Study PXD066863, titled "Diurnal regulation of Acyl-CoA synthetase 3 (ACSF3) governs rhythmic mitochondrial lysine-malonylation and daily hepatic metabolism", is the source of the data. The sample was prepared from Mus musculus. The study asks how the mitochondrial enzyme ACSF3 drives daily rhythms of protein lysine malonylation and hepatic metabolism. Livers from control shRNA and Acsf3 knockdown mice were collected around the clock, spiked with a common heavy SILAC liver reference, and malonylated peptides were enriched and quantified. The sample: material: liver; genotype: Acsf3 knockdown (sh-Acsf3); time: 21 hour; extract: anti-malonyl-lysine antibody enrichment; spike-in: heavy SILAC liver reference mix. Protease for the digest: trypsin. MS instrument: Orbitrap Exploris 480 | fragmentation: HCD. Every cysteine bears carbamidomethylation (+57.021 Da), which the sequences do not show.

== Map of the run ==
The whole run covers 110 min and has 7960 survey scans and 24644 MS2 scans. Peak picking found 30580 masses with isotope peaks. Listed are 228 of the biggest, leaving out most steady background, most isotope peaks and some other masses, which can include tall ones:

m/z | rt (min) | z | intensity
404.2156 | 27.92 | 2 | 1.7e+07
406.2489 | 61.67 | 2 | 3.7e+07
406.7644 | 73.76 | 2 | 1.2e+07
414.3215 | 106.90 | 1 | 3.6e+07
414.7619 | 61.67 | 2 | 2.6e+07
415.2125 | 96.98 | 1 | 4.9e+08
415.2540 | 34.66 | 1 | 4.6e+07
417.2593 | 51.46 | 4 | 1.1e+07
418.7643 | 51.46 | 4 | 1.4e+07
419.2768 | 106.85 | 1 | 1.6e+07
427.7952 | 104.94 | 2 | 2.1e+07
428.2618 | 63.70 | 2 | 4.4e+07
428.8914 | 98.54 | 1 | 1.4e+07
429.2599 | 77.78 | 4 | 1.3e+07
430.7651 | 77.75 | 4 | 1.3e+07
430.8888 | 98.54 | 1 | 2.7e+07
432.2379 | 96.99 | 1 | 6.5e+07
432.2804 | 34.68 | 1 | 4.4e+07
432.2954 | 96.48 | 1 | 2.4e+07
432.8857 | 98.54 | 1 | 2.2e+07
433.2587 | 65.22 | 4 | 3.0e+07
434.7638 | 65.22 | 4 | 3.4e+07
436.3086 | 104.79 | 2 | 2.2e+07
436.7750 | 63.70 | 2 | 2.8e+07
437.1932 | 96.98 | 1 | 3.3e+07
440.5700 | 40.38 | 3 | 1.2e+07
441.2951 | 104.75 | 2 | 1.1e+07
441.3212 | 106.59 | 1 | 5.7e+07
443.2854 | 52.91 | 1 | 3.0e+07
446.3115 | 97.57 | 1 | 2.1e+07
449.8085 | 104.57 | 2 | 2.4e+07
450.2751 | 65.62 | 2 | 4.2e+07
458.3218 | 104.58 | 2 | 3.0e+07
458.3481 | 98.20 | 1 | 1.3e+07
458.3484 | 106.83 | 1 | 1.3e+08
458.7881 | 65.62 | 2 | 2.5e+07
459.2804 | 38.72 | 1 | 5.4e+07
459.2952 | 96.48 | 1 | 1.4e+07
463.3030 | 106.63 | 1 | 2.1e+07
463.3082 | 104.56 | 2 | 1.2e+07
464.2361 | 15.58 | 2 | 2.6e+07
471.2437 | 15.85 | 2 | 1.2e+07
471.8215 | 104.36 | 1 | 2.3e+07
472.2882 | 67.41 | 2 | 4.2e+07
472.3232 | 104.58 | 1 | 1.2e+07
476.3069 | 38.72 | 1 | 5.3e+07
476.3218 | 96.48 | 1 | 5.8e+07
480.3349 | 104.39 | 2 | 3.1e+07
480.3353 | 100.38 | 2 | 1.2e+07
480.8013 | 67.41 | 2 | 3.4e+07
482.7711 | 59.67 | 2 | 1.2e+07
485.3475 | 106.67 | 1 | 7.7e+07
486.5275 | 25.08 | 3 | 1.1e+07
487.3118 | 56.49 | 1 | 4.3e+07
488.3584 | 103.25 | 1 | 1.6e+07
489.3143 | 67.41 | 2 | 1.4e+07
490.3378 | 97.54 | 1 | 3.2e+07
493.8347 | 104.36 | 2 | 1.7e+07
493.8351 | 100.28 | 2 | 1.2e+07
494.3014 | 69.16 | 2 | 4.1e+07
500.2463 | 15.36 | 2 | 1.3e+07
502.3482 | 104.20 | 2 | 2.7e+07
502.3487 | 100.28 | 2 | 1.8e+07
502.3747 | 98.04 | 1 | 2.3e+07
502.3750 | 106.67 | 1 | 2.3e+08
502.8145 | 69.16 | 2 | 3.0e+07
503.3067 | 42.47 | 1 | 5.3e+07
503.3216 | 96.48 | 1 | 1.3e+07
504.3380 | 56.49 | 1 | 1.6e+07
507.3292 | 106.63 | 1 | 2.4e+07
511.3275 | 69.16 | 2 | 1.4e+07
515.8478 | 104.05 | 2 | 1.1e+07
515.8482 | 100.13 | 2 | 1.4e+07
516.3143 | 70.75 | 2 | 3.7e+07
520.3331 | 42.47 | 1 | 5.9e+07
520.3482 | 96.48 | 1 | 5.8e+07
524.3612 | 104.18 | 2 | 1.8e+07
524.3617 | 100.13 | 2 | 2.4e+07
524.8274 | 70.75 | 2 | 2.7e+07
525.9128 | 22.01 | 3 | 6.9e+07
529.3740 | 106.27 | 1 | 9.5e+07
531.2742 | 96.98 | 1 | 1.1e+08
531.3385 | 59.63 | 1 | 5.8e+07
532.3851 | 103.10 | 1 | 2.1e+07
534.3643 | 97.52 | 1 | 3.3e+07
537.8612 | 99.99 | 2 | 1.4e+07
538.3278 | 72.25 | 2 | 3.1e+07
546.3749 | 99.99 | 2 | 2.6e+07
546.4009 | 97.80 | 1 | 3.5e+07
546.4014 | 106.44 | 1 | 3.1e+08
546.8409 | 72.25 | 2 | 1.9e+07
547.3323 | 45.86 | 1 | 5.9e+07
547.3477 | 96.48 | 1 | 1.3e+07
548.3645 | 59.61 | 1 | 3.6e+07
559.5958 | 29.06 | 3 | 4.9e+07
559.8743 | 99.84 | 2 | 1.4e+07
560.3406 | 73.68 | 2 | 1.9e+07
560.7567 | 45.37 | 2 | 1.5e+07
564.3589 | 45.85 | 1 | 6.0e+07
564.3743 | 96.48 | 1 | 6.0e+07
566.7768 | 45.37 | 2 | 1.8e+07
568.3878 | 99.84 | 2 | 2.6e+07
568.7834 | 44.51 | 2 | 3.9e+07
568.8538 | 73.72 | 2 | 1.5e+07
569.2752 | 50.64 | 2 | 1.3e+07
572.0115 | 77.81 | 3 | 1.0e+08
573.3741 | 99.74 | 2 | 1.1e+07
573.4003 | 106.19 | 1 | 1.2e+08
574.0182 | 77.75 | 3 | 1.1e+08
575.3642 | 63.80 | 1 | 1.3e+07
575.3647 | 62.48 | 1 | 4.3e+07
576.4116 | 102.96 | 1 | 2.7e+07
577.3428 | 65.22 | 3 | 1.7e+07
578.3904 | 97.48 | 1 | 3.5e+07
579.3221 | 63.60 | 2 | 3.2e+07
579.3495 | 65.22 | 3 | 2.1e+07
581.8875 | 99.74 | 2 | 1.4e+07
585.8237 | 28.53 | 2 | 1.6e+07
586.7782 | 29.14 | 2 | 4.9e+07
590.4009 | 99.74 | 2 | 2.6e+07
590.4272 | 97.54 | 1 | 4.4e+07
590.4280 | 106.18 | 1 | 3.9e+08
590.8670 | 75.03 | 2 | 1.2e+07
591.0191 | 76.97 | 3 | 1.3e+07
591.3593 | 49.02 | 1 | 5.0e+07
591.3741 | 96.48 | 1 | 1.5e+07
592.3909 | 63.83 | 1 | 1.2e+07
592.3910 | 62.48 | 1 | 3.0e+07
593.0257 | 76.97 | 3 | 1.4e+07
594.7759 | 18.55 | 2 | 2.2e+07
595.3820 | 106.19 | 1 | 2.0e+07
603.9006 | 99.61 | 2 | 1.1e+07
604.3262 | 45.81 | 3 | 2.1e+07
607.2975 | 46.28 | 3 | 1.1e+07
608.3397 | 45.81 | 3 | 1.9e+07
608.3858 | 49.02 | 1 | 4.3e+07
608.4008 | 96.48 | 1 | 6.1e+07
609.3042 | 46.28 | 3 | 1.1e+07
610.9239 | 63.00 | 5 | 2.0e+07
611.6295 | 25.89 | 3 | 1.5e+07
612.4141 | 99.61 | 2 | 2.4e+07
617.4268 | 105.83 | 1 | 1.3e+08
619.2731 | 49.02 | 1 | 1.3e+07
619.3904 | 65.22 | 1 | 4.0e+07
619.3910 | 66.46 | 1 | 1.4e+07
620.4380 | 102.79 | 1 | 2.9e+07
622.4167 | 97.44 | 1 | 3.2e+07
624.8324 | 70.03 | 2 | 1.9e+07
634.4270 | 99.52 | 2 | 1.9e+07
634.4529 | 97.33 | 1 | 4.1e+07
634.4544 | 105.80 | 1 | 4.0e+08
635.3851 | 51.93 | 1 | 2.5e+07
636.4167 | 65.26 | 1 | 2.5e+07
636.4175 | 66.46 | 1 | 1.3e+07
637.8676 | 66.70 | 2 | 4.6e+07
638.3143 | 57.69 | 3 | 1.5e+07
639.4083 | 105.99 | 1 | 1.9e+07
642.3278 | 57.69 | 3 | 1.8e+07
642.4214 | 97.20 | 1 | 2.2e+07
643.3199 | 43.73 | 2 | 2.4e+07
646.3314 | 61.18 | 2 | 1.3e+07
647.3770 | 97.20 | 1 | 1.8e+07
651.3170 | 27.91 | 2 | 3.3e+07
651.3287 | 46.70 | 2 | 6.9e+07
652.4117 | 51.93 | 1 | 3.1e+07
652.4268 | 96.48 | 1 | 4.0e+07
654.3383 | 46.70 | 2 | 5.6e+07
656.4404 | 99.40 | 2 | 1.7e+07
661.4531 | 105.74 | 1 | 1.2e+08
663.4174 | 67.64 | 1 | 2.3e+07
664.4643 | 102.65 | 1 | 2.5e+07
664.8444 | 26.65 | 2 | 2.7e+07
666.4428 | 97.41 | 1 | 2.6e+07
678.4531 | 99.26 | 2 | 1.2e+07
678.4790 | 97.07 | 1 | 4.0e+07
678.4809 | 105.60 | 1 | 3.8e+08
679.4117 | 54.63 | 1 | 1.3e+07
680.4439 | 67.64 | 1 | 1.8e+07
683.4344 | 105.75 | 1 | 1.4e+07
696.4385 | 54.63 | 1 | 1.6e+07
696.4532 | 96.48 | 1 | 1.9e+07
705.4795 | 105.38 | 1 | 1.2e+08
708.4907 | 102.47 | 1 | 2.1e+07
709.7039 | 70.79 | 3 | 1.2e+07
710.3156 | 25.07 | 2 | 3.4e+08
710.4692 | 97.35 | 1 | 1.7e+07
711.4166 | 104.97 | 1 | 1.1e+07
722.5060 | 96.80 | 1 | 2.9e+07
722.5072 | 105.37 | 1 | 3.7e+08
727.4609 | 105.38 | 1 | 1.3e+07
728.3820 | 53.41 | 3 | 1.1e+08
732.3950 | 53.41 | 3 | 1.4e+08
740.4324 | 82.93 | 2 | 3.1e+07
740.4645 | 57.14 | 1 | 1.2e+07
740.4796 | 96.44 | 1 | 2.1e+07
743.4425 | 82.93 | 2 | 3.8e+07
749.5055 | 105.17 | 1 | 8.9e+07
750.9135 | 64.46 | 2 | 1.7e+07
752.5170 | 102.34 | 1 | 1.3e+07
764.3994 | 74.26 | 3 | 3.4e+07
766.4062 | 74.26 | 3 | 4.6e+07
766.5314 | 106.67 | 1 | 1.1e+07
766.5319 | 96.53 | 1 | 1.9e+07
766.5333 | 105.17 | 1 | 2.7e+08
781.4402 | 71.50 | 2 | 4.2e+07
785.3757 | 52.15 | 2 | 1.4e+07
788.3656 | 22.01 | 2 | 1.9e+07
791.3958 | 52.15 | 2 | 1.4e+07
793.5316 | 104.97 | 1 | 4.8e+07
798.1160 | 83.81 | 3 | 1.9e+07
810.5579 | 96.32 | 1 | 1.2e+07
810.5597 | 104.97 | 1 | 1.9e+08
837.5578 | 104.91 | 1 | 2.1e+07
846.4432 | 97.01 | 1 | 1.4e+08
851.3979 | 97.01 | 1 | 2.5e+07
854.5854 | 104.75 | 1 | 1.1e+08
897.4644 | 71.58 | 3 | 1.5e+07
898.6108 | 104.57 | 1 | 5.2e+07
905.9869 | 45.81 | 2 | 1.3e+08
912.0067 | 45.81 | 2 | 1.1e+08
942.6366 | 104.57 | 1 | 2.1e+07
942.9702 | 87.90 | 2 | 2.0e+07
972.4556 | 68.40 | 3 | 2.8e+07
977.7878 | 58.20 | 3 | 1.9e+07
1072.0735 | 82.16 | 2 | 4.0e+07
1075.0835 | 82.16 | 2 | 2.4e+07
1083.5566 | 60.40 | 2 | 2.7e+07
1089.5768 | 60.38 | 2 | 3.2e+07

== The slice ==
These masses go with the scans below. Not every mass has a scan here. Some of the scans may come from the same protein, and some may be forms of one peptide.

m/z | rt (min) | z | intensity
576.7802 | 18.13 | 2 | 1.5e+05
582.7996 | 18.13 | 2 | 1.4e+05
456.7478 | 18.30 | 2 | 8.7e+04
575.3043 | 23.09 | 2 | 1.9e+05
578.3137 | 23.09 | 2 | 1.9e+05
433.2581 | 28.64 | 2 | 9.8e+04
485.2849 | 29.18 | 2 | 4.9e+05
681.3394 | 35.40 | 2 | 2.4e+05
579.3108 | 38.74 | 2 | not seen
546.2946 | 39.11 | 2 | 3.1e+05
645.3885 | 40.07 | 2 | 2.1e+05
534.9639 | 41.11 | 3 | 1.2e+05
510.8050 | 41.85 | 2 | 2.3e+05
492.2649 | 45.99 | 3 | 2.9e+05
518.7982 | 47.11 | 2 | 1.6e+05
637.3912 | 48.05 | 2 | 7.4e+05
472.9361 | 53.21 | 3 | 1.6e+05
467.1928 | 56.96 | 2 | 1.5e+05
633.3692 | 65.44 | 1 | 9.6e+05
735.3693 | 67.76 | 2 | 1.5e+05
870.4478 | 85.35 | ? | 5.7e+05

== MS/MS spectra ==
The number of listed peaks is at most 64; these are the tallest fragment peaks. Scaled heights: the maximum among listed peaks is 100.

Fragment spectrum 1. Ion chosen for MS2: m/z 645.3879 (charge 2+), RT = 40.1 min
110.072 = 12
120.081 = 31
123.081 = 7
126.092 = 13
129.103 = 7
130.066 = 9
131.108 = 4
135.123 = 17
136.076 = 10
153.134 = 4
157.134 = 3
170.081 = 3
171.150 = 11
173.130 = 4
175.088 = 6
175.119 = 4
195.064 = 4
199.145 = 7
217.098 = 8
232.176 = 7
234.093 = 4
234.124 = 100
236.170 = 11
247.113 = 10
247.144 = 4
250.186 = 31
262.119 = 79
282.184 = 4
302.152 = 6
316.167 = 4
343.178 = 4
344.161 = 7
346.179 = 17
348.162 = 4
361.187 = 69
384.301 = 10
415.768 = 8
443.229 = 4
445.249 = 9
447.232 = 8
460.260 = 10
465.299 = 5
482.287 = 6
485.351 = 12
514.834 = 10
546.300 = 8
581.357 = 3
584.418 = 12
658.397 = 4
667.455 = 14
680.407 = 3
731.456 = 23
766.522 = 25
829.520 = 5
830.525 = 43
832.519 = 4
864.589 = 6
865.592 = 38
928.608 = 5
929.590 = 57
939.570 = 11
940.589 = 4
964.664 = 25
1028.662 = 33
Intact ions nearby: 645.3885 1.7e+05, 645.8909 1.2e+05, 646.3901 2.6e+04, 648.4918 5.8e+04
Best match: NFVVVM(ox)VTK(+6)PK(+6)
Estimated probability: 99%
Also possible: none found
From: UV excision repair protein RAD23 homolog B (Rad23b, P54728)
Fragment assignments: 120.081 imm. F, 135.123 y1-H2O, 153.134 y1, 171.150 internal VV-CO, 199.145 internal VV, 232.176 y2-H2O, 234.124 a2, 236.170 internal TK(+6), 247.113 internal VM(ox), 247.144 internal FV, 250.186 y2, 262.119 b2, 343.178 b3-H2O, 344.161 b3-NH3, 346.179 internal VVM(ox), 348.162 internal M(ox)VT, 361.187 b3, 384.301 y3, 415.768 y7^2+, 443.229 b4-NH3, 445.249 internal VVVM(ox), 447.232 internal VM(ox)VT, 460.260 b4, 465.299 y8^2+, 485.351 y4, 514.834 y9^2+, 584.418 y5, 667.455 y6-CH4SO, 731.456 y6, 766.522 y7-CH4SO, 830.525 y7, 865.592 y8-CH4SO, 929.590 y8, 964.664 y9-CH4SO, 1028.662 y9

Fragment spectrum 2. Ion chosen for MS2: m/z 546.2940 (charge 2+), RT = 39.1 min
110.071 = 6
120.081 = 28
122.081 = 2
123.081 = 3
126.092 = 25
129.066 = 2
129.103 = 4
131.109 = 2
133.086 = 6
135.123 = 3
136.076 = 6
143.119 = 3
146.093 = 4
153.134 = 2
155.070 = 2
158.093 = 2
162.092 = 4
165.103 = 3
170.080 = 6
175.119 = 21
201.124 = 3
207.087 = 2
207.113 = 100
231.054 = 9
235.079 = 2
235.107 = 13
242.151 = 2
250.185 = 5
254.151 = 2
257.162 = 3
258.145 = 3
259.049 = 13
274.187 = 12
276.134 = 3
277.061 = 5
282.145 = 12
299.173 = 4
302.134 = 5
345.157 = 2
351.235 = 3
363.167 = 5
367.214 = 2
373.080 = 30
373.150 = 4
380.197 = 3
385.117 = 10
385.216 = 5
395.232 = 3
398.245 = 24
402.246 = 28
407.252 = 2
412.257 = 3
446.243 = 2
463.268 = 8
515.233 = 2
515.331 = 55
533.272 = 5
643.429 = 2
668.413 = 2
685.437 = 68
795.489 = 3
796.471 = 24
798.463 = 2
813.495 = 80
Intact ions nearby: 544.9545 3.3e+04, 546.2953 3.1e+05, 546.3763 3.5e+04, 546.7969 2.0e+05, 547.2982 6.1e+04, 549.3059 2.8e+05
Best match: SFQK(mal)IQVR
Estimated probability: 99%
Also possible: none found
From: Small ribosomal subunit protein eS7 (Rps7, P62082)
Fragment assignments: 120.081 imm. F, 158.093 y1-NH3, 175.119 y1, 207.113 a2, 235.107 b2, 257.162 y2-NH3, 274.187 y2, 345.157 b3-H2O, 363.167 b3, 385.216 y3-NH3, 402.246 y3, 515.331 y4

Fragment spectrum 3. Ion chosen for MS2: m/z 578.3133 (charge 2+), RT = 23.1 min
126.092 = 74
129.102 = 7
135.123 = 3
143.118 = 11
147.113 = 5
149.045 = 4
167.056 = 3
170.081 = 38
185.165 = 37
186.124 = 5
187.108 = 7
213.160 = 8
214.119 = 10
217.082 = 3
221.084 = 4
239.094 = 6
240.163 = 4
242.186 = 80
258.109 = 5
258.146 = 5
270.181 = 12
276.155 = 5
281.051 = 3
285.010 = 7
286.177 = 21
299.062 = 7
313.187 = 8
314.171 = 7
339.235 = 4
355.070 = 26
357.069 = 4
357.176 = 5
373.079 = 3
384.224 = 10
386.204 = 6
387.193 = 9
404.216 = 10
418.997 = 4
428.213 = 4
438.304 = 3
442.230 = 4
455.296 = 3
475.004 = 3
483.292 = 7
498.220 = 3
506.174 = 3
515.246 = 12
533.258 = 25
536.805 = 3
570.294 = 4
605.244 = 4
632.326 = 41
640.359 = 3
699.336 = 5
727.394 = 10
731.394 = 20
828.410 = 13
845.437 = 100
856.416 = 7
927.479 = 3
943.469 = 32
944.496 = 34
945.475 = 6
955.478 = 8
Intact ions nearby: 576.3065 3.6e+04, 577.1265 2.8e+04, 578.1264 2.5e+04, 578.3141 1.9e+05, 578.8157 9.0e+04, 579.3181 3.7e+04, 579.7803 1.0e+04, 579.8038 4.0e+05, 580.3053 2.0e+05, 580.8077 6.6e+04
Best match: LVSESSDVVSK(+6)
Estimated probability: 60%
Also possible: none found
From: Keratin, type II cytoskeletal 8 (Krt8, P11679) (or a close relative), if the peptide is right
Fragment assignments: 135.123 y1-H2O, 185.165 a2, 213.160 b2, 240.163 y2, 339.235 y3, 438.304 y4, 640.359 y6, 727.394 y7, 943.469 y9

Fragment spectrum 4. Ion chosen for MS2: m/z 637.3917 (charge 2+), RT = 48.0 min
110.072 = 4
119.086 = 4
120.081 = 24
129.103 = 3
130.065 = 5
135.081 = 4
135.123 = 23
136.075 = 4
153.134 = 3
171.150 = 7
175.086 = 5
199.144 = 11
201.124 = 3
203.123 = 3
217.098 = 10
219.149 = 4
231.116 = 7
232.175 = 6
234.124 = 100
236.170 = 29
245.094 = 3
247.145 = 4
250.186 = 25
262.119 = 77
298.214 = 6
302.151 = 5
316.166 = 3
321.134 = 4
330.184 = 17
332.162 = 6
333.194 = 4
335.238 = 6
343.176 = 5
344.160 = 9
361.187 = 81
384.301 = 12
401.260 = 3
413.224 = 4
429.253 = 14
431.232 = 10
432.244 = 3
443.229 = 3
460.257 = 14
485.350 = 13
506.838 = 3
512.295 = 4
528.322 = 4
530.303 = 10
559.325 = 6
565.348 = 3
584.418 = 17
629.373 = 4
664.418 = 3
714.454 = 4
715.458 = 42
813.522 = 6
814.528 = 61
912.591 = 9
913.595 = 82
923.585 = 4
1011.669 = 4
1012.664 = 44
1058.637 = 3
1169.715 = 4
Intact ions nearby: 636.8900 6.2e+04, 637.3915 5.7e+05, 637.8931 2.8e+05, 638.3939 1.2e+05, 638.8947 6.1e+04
Against scan 1, the neutral mass is about 15.99 Da lighter. Recurring here: that scan's b2, b3, b4, y1, y2, y3, y4 and y5. Moved by the same mass, divided by the ion's charge: scan 1's y6 to 715.458, y7 to 814.528, y8 to 913.595, y9 to 1012.664, y9^2+ to 506.838.
Best match: NFVVVMVTK(+6)PK(+6)
Estimated probability: 99%
Also possible: none found
From: UV excision repair protein RAD23 homolog B (Rad23b, P54728)
Fragment assignments: 120.081 imm. F, 135.123 y1-H2O, 153.134 y1, 171.150 internal VV-CO, 199.144 internal VV, 201.124 internal VT, 203.123 internal VM-CO, 219.149 internal FV-CO, 231.116 internal VM, 232.175 y2-H2O, 234.124 a2, 236.170 internal TK(+6), 245.094 b2-NH3, 247.145 internal FV, 250.186 y2, 262.119 b2, 298.214 internal VVV, 330.184 internal VVM, 332.162 internal MVT, 333.194 a3, 335.238 internal VTK(+6), 343.176 b3-H2O, 344.160 b3-NH3, 361.187 b3, 384.301 y3, 429.253 internal VVVM, 431.232 internal VMVT, 443.229 b4-NH3, 460.257 b4, 485.350 y4, 506.838 y9^2+, 559.325 b5, 584.418 y5, 715.458 y6, 814.528 y7, 913.595 y8, 1012.664 y9

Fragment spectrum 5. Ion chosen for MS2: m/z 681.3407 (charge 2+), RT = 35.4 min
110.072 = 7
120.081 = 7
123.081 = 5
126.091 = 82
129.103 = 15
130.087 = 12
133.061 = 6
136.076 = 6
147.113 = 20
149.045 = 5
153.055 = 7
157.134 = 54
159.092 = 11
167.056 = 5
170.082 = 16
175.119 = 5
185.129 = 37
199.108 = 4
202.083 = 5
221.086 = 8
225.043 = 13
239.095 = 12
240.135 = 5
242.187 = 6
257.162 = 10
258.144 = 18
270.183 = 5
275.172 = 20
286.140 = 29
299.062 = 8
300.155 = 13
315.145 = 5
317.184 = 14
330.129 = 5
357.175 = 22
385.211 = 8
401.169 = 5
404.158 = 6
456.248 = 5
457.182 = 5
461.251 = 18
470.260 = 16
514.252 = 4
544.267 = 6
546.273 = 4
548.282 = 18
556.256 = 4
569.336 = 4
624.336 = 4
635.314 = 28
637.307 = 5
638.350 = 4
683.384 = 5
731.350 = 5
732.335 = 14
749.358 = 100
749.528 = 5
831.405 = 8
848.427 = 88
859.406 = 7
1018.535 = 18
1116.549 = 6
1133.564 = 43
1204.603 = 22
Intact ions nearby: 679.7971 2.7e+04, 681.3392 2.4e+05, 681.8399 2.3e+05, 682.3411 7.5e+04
Best match: LADK(mal)VNSSWQK
Estimated probability: 99%
Also possible: none found
From: Pyridoxal phosphate homeostasis protein (Plpbp, Q9Z2Y8)
Fragment assignments: 129.103 y1-H2O, 130.087 y1-NH3, 147.113 y1, 157.134 a2, 159.092 imm. W, 185.129 b2, 202.083 internal NS, 257.162 y2-H2O, 258.144 y2-NH3, 275.172 y2, 300.155 b3, 315.145 internal WQ, 330.129 internal DK(mal), 401.169 internal ADK(mal), 461.251 y3, 514.252 b4, 548.282 y4, 635.314 y5, 731.350 y6-H2O, 732.335 y6-NH3, 749.358 y6, 831.405 y7-NH3, 848.427 y7

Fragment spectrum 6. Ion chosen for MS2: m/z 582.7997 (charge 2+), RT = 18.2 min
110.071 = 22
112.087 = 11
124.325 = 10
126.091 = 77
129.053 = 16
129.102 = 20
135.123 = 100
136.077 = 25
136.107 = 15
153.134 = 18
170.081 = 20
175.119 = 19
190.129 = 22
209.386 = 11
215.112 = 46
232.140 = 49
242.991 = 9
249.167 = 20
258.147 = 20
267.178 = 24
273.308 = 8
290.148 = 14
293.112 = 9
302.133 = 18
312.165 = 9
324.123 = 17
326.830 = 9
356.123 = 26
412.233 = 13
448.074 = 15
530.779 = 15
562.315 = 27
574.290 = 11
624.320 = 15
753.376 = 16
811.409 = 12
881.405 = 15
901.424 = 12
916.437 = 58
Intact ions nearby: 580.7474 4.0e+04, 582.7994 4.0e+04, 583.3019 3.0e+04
Best match: NK(+6)YEDEINK(+6)
Estimated probability: 99%
Also possible: none found
From: Keratin, type II cytoskeletal 8 (Krt8, P11679) (or a close relative)
Fragment assignments: 135.123 y1-H2O, 136.077 imm. Y, 136.107 y1-NH3, 153.134 y1, 232.140 b2-NH3, 249.167 b2, 267.178 y2, 412.233 b3, 574.290 prec-NH3^2+, 753.376 y6, 881.405 b7-NH3, 916.437 y7

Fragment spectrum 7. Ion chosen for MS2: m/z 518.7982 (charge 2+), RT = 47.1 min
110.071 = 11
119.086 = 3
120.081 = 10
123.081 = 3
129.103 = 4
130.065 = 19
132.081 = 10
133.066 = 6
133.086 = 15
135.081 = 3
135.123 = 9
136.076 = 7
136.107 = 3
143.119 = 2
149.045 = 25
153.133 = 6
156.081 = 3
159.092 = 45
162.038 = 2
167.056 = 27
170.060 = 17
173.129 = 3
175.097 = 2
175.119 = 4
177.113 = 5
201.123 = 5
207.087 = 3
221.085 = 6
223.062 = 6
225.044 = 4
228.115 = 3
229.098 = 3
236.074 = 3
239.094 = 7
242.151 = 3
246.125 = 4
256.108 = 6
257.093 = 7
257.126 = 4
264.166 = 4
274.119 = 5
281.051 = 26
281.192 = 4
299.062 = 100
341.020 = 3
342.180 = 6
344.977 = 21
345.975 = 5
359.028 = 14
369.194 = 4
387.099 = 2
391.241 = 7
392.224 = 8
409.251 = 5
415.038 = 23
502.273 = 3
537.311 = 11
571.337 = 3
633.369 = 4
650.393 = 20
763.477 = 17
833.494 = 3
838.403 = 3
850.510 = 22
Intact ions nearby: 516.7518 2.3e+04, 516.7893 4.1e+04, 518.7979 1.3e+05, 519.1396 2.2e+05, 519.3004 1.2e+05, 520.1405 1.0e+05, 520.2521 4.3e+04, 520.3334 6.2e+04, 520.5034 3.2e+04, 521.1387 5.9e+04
Best match: WSLLQQQK(+6)
Estimated probability: 99%
Also possible: none found
From: Keratin, type II cytoskeletal 8 (Krt8, P11679) (or a close relative)
Fragment assignments: 135.123 y1-H2O, 136.107 y1-NH3, 153.133 y1, 159.092 imm. W, 246.125 a2, 256.108 b2-H2O, 264.166 y2-NH3, 274.119 b2, 281.192 y2, 369.194 b3-H2O, 391.241 y3-H2O, 392.224 y3-NH3, 409.251 y3, 537.311 y4, 633.369 y5-NH3, 650.393 y5, 763.477 y6, 850.510 y7

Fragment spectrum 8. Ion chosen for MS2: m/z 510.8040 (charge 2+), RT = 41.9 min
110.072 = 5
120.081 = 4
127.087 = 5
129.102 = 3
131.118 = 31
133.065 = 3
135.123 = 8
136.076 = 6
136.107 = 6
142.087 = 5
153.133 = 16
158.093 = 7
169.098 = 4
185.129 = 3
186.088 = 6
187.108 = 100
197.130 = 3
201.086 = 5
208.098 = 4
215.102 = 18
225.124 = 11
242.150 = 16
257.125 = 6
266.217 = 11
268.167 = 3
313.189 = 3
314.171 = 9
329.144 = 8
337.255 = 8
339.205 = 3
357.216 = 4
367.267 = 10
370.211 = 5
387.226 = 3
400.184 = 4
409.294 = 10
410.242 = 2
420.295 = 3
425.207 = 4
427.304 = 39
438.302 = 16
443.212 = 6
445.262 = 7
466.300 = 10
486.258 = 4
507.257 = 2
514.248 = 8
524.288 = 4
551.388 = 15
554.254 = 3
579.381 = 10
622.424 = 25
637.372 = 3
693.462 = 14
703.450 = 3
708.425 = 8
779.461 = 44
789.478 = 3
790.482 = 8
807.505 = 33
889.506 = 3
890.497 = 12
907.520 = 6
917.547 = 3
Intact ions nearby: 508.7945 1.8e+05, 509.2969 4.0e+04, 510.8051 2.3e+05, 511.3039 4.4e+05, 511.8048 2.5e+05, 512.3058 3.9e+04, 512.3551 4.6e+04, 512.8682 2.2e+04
Best match: LQAEIEALK(+6)
Estimated probability: 99%
Also possible: none found
From: Keratin, type II cytoskeletal 8 (Krt8, P11679) (or a close relative)
Fragment assignments: 135.123 y1-H2O, 136.107 y1-NH3, 153.133 y1, 225.124 b2-NH3, 242.150 b2, 266.217 y2, 313.189 b3, 314.171 internal AEI, 329.144 internal QAE, 337.255 y3, 425.207 b4-NH3, 443.212 internal AEIE, 445.262 y8-H2O^2+, 466.300 y4, 579.381 y5, 708.425 y6, 779.461 y7, 889.506 y8-H2O, 890.497 y8-NH3, 907.520 y8

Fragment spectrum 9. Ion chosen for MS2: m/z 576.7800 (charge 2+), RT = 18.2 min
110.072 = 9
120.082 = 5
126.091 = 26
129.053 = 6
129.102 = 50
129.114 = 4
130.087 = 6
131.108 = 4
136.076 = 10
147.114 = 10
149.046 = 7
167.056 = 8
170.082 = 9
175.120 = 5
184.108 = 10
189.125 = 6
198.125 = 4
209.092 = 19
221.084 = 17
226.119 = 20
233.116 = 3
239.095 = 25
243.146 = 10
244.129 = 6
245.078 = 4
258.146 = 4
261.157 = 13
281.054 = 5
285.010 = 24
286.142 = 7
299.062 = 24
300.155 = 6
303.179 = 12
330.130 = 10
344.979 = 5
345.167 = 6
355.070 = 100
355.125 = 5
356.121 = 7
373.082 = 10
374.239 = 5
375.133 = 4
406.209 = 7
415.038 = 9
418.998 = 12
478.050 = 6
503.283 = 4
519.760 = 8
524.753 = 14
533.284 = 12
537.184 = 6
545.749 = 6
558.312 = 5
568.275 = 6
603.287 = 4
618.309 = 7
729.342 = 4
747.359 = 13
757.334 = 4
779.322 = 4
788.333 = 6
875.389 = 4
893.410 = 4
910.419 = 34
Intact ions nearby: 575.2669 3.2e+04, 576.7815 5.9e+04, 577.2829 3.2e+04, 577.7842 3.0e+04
Best match: NKYEDEINK
Estimated probability: 99%
Also possible: none found
From: Keratin, type II cytoskeletal 8 (Krt8, P11679) (or a close relative)
Fragment assignments: 129.102 y1-H2O, 130.087 y1-NH3, 136.076 imm. Y, 147.114 y1, 226.119 b2-NH3, 243.146 b2, 244.129 y2-NH3, 261.157 y2, 374.239 y3, 406.209 b3, 503.283 y4, 519.760 y8^2+, 537.184 internal YEDE, 618.309 y5, 729.342 y6-H2O, 747.359 y6, 779.322 b6, 910.419 y7

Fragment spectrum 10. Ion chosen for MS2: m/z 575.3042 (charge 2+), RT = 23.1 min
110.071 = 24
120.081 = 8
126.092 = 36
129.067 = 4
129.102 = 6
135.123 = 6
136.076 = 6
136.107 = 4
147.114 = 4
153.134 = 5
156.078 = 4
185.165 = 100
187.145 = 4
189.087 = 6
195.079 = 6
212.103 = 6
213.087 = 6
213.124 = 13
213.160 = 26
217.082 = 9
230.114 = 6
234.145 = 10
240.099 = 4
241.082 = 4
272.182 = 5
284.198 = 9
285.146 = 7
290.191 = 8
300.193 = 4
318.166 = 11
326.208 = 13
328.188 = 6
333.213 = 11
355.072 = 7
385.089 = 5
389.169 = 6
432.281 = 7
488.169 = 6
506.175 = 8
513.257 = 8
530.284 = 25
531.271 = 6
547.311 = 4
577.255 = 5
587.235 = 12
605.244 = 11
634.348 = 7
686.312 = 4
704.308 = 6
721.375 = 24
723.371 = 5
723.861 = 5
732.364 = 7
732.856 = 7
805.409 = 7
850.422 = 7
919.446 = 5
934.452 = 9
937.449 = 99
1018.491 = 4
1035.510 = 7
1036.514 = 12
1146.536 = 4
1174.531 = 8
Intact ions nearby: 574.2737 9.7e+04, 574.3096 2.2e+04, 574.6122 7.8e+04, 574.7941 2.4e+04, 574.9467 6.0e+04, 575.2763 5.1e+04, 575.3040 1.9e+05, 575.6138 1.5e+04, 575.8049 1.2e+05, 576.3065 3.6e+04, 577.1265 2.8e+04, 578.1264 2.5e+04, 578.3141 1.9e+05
Best match: LVSESSDVVSK
Estimated probability: 99%
Also possible: none found
From: Keratin, type II cytoskeletal 8 (Krt8, P11679) (or a close relative)
Fragment assignments: 129.102 y1-H2O, 147.114 y1, 185.165 a2, 189.087 internal SE-CO, 213.160 b2, 217.082 internal SE, 234.145 y2, 300.193 b3, 333.213 y3, 389.169 internal SSDV, 432.281 y4, 530.284 y5-NH3, 547.311 y5, 634.348 y6, 721.375 y7, 850.422 y8, 919.446 y9-H2O, 937.449 y9, 1018.491 y10-H2O, 1036.514 y10

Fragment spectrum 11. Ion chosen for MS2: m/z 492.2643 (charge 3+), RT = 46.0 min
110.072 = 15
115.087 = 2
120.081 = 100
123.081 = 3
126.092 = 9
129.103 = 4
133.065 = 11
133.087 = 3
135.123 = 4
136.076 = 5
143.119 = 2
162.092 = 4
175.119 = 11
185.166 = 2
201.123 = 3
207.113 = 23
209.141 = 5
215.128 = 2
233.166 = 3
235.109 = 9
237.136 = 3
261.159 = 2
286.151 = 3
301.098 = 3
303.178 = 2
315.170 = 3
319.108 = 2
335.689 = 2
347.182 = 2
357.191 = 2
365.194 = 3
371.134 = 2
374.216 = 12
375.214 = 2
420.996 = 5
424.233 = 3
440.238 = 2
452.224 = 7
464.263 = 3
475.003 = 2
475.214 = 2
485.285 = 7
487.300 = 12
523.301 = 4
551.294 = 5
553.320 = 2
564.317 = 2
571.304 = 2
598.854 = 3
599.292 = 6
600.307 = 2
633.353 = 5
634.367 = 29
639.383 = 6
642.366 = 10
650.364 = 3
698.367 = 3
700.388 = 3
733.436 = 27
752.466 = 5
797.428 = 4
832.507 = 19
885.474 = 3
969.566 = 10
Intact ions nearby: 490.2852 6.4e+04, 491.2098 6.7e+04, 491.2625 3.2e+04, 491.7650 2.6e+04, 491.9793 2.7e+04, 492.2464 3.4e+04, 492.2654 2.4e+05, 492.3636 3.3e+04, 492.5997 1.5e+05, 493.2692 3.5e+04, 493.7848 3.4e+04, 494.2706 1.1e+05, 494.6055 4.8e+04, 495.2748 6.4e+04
Best match: FSGK(mal)HVVFIAQR
Estimated probability: 99%
Also possible: none found
From: Small ribosomal subunit protein eS7 (Rps7, P62082)
Fragment assignments: 110.072 imm. H, 120.081 imm. F, 175.119 y1, 207.113 a2, 209.141 internal HV-CO, 233.166 internal FI-CO, 235.109 b2, 237.136 internal HV, 261.159 internal FI, 286.151 y2-NH3, 303.178 y2, 357.191 y3-NH3, 374.216 y3, 485.285 y8^2+, 487.300 y4, 551.294 b9^2+, 634.367 y5, 733.436 y6, 832.507 y7, 969.566 y8

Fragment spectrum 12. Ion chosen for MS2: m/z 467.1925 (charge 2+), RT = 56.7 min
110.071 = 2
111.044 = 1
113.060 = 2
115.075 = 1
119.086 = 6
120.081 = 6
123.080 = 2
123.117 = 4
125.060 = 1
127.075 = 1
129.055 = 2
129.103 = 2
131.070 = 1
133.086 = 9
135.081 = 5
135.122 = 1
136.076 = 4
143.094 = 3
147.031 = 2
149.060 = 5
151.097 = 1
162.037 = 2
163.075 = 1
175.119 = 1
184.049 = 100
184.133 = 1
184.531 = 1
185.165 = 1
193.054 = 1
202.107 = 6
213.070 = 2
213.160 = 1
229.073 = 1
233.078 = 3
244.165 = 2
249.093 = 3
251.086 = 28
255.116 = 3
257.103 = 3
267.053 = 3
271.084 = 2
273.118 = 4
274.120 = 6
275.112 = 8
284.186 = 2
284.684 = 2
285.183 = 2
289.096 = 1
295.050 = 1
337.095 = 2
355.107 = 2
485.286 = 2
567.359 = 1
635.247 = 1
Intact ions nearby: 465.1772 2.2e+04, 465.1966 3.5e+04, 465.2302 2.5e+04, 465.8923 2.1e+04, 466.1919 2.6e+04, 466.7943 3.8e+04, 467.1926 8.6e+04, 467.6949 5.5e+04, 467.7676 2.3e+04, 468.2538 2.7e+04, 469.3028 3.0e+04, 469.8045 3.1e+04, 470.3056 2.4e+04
Best match: unknown

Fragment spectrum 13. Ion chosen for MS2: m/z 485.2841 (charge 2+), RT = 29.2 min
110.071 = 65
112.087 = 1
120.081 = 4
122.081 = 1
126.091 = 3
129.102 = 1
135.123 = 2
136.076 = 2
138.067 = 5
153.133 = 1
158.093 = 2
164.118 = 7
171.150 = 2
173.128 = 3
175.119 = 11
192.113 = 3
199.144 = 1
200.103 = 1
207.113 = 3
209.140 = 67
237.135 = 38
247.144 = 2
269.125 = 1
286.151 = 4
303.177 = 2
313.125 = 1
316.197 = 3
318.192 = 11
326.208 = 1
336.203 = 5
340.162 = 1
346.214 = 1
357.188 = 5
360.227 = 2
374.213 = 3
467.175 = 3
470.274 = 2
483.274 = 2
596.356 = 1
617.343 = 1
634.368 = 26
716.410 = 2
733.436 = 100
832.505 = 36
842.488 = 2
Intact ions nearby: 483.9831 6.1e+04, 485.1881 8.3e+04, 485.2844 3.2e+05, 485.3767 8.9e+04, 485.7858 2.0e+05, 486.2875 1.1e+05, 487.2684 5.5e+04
Relative to scan 11, the neutral mass is about 505.22 Da lighter. Shared peaks include scan 11's y1, y2, y3, y5, y6 and y7.
Best match: HVVFIAQR
Estimated probability: 99%
Also possible: none found
From: Small ribosomal subunit protein eS7 (Rps7, P62082)
Fragment assignments: 110.071 imm. H, 112.087 imm. R-NH3, 120.081 imm. F, 158.093 y1-NH3, 171.150 internal VV-CO, 175.119 y1, 199.144 internal VV, 200.103 internal AQ, 209.140 a2, 237.135 b2, 247.144 internal VF, 286.151 y2-NH3, 303.177 y2, 318.192 b3-H2O, 336.203 b3, 346.214 internal VVF, 357.188 y3-NH3, 360.227 internal VFI, 374.213 y3, 470.274 y4-NH3, 483.274 b4, 596.356 b5, 617.343 y5-NH3, 634.368 y5, 716.410 y6-NH3, 733.436 y6, 832.505 y7

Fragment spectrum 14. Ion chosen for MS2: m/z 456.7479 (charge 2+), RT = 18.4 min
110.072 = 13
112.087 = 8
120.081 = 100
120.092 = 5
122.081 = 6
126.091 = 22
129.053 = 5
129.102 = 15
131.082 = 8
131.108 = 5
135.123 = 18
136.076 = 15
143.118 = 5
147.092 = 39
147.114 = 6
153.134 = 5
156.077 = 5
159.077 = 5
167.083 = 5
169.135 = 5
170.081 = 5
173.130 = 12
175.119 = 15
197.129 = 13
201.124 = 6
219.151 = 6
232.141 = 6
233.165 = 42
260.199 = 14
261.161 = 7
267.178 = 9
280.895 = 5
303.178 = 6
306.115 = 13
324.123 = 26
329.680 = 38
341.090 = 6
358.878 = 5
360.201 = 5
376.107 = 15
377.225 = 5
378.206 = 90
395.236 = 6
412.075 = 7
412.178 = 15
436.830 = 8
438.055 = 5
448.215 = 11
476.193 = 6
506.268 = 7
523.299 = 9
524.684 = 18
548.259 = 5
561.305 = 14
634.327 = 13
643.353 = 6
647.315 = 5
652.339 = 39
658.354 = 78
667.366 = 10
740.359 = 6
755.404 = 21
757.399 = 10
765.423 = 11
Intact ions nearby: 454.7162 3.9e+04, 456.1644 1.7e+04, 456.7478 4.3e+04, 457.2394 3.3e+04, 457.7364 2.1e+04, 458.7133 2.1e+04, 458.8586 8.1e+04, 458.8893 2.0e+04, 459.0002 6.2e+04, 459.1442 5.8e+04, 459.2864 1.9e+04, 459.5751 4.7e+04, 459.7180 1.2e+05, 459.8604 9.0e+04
Best match: FLEQQNK(+6)
Estimated probability: 99%
Also possible: none found
From: Keratin, type II cytoskeletal 8 (Krt8, P11679) (or a close relative)
Fragment assignments: 120.081 imm. F, 135.123 y1-H2O, 153.134 y1, 233.165 a2, 261.161 b2, 267.178 y2, 377.225 y3-H2O, 378.206 y3-NH3, 395.236 y3, 506.268 y4-NH3, 523.299 y4, 634.327 y5-H2O, 652.339 y5, 765.423 y6

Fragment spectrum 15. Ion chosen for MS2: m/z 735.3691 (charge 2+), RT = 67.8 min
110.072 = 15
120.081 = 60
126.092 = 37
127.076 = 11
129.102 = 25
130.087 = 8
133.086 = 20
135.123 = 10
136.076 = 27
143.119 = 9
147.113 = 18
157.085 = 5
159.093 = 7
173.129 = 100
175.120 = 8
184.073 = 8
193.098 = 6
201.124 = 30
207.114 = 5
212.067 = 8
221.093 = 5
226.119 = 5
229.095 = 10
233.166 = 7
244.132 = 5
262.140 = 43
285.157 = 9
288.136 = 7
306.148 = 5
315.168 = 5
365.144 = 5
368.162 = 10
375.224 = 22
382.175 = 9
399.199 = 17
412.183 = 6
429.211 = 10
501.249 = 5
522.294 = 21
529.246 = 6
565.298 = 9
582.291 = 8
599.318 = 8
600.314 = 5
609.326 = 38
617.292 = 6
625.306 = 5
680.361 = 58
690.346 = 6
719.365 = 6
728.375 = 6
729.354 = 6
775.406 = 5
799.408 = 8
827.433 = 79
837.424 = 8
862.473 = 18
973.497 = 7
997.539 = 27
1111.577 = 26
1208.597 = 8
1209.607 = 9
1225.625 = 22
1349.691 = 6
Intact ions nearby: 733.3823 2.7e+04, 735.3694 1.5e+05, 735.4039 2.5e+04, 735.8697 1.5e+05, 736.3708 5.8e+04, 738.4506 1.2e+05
Best match: SLNNK(mal)FASFIDK
Estimated probability: 99%
Also possible: none found
From: Keratin, type II cytoskeletal 8 (Krt8, P11679) (or a close relative)
Fragment assignments: 120.081 imm. F, 129.102 y1-H2O, 130.087 y1-NH3, 147.113 y1, 173.129 a2, 201.124 b2, 229.095 internal NN, 244.132 y2-H2O, 262.140 y2, 288.136 internal FAS-H2O, 306.148 internal FAS, 315.168 b3, 375.224 y3, 412.183 b4-NH3, 429.211 b4, 522.294 y4, 609.326 y5, 680.361 y6, 827.433 y7, 1208.597 b10, 1209.607 b10 13C

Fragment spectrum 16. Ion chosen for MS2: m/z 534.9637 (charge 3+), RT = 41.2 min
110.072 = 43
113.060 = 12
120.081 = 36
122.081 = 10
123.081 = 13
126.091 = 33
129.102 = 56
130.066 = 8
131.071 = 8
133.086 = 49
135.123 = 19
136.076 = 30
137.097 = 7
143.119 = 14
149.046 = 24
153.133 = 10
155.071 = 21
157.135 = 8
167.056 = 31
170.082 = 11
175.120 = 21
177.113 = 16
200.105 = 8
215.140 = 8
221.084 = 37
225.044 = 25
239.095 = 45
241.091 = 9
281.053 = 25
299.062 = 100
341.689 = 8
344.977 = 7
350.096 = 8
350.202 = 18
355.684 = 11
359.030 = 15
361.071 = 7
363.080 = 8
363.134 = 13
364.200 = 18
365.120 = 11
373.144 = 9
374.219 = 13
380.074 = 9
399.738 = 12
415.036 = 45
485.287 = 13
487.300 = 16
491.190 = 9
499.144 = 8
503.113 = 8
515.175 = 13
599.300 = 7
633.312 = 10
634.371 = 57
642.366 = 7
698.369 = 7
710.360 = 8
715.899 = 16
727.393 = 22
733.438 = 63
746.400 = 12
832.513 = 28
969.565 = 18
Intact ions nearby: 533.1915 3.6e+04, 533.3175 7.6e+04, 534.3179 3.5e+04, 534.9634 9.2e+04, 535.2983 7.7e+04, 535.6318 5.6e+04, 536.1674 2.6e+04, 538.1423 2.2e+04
Against scan 11, the neutral mass is about 128.10 Da heavier. Recurring here: that scan's y1, y3, y4, y5, y6, y7, y8 and y8^2+.
Best match: KFSGK(mal)HVVFIAQR
Estimated probability: 75%
Also possible: K(mal)FSGKHVVFIAQR, 25%
The peaks do not settle the modification site.
From: Small ribosomal subunit protein eS7 (Rps7, P62082)
Fragment assignments under the best match: 110.072 imm. H, 120.081 imm. F, 175.120 y1, 374.219 y3, 485.287 y8^2+, 487.300 y4, 634.371 y5, 733.438 y6, 832.513 y7, 969.565 y8

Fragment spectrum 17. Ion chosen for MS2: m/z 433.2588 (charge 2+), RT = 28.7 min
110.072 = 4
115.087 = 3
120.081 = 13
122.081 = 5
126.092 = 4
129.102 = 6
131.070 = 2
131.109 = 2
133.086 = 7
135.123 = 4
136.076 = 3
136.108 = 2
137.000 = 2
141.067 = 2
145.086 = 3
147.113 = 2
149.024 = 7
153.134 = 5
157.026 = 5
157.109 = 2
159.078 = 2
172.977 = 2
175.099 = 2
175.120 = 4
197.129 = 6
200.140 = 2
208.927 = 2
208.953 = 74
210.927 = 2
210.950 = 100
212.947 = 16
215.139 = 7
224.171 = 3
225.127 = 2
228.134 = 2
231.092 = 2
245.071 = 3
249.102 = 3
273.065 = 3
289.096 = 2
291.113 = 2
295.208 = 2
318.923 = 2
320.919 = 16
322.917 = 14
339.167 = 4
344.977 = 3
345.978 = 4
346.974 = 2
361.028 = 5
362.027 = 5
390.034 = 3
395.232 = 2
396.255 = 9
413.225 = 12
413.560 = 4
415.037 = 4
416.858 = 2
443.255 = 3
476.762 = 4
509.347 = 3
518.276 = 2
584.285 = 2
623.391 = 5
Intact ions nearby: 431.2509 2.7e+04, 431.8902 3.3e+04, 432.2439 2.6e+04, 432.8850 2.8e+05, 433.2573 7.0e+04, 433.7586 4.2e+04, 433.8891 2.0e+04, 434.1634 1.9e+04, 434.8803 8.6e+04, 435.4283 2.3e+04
Best match: ELNITAAK(+6)
Estimated probability: 90%
Also possible: none found
From: Small ribosomal subunit protein eS7 (Rps7, P62082)
Fragment assignments: 135.123 y1-H2O, 136.108 y1-NH3, 153.134 y1, 215.139 a2, 224.171 y2, 225.127 b2-H2O, 295.208 y3, 339.167 b3-H2O, 396.255 y4, 509.347 y5, 623.391 y6

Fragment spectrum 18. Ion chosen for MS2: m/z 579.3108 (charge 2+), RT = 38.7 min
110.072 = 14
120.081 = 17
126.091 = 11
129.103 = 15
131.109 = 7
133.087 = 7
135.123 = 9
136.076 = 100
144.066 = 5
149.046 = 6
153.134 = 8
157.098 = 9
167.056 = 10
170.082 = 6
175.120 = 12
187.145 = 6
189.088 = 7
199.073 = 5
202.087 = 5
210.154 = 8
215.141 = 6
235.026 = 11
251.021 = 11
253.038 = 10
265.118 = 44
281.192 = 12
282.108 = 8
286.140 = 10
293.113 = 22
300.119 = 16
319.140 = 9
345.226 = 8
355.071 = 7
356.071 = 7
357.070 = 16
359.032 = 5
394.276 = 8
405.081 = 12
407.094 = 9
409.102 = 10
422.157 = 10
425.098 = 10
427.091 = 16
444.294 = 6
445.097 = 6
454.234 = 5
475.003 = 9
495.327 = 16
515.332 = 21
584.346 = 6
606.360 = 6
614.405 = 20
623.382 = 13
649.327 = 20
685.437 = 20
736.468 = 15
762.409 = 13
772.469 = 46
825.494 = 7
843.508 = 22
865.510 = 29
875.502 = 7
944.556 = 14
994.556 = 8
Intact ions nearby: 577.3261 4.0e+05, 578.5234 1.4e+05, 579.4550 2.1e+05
Best match: YEELQTLAGK(+6)
Estimated probability: 99%
Also possible: none found
From: Keratin, type II cytoskeletal 8 (Krt8, P11679) (or a close relative)
Fragment assignments: 135.123 y1-H2O, 136.076 imm. Y, 153.134 y1, 210.154 y2, 265.118 a2, 281.192 y3, 293.113 b2, 394.276 y4, 422.157 b3, 495.327 y5, 606.360 y6-NH3, 623.382 y6, 736.468 y7, 865.510 y8, 994.556 y9

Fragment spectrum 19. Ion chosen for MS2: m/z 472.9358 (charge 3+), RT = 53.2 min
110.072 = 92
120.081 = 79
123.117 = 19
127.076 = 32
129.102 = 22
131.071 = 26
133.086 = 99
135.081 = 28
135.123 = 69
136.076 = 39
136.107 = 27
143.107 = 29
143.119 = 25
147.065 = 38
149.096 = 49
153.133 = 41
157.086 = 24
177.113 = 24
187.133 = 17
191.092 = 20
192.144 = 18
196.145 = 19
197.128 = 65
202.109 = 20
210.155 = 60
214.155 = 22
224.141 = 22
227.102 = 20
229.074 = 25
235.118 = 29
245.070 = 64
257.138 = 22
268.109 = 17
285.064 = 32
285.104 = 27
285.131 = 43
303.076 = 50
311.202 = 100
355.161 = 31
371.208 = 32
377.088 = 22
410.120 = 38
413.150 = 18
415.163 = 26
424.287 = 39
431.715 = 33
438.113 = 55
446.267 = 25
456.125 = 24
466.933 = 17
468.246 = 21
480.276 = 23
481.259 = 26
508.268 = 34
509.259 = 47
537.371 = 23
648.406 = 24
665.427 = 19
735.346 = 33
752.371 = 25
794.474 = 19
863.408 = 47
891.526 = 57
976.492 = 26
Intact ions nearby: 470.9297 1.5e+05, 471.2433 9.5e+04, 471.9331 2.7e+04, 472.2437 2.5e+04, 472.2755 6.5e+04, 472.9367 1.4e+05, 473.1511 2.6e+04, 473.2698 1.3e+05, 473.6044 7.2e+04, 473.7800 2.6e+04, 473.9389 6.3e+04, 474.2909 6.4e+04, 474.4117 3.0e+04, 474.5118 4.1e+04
Best match: QLFHPEQLITGK(+6)
Estimated probability: 99%
Also possible: none found
From: Tubulin alpha-1B chain (Tuba1b, P05213) (or a close relative)
Fragment assignments: 110.072 imm. H, 120.081 imm. F, 135.123 y1-H2O, 136.107 y1-NH3, 153.133 y1, 192.144 y2-H2O, 210.155 y2, 214.155 a2, 224.141 b2-H2O, 227.102 internal PE, 235.118 internal HP, 311.202 y3, 355.161 internal PEQ, 371.208 b3-H2O, 424.287 y4, 431.715 b7-H2O^2+, 446.267 y8^2+, 466.933 prec-H2O^3+, 468.246 internal PEQL, 508.268 b4-H2O, 537.371 y5, 648.406 y6-NH3, 665.427 y6, 735.346 b6-NH3, 752.371 b6, 794.474 y7, 863.408 b7-NH3, 891.526 y8, 976.492 b8-NH3

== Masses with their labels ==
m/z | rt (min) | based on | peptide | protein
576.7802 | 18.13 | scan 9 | NKYEDEINK | Krt8 (or a close relative)
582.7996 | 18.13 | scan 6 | NK(+6)YEDEINK(+6) | Krt8 (or a close relative)
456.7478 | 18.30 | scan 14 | FLEQQNK(+6) | Krt8 (or a close relative)
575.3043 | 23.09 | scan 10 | LVSESSDVVSK | Krt8 (or a close relative)
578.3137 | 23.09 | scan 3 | LVSESSDVVSK(+6) (uncertain) | Krt8 (or a close relative), if the peptide is right
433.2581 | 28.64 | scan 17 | ELNITAAK(+6) | Rps7
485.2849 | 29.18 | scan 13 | HVVFIAQR | Rps7
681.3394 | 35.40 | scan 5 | LADK(mal)VNSSWQK | Plpbp
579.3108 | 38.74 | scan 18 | YEELQTLAGK(+6) | Krt8 (or a close relative)
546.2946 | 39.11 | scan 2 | SFQK(mal)IQVR | Rps7
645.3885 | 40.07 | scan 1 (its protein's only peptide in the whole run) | NFVVVM(ox)VTK(+6)PK(+6) | Rad23b (rests on one peptide)
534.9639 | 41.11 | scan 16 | KFSGK(mal)HVVFIAQR (site uncertain) | Rps7
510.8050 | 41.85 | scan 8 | LQAEIEALK(+6) | Krt8 (or a close relative)
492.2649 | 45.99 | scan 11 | FSGK(mal)HVVFIAQR | Rps7
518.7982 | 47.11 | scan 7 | WSLLQQQK(+6) | Krt8 (or a close relative)
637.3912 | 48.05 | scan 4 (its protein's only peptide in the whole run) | NFVVVMVTK(+6)PK(+6) | Rad23b (rests on one peptide)
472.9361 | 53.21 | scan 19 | QLFHPEQLITGK(+6) | Tuba1b (or a close relative)
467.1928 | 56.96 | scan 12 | unlabelled | -
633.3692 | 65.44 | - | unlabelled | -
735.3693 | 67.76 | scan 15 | SLNNK(mal)FASFIDK | Krt8 (or a close relative)
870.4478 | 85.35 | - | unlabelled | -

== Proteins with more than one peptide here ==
- Scans 2, 11, 13, 16 and 17: 5 peptides of Small ribosomal subunit protein eS7 (Rps7, P62082). These scans cover residues 42-49, 71-78 and 86-98 of its 194 residues.
- Scans 6, 7, 8, 9, 10, 14, 15 and 18: 7 peptides of Keratin, type II cytoskeletal 8 (Krt8, P11679). These scans cover residues 103-114, 117-123, 129-136, 183-191, 292-301, 323-331 and 480-490 of its 490 residues. 2 of the peptides could also come from a close relative. Scan 3 may belong here too.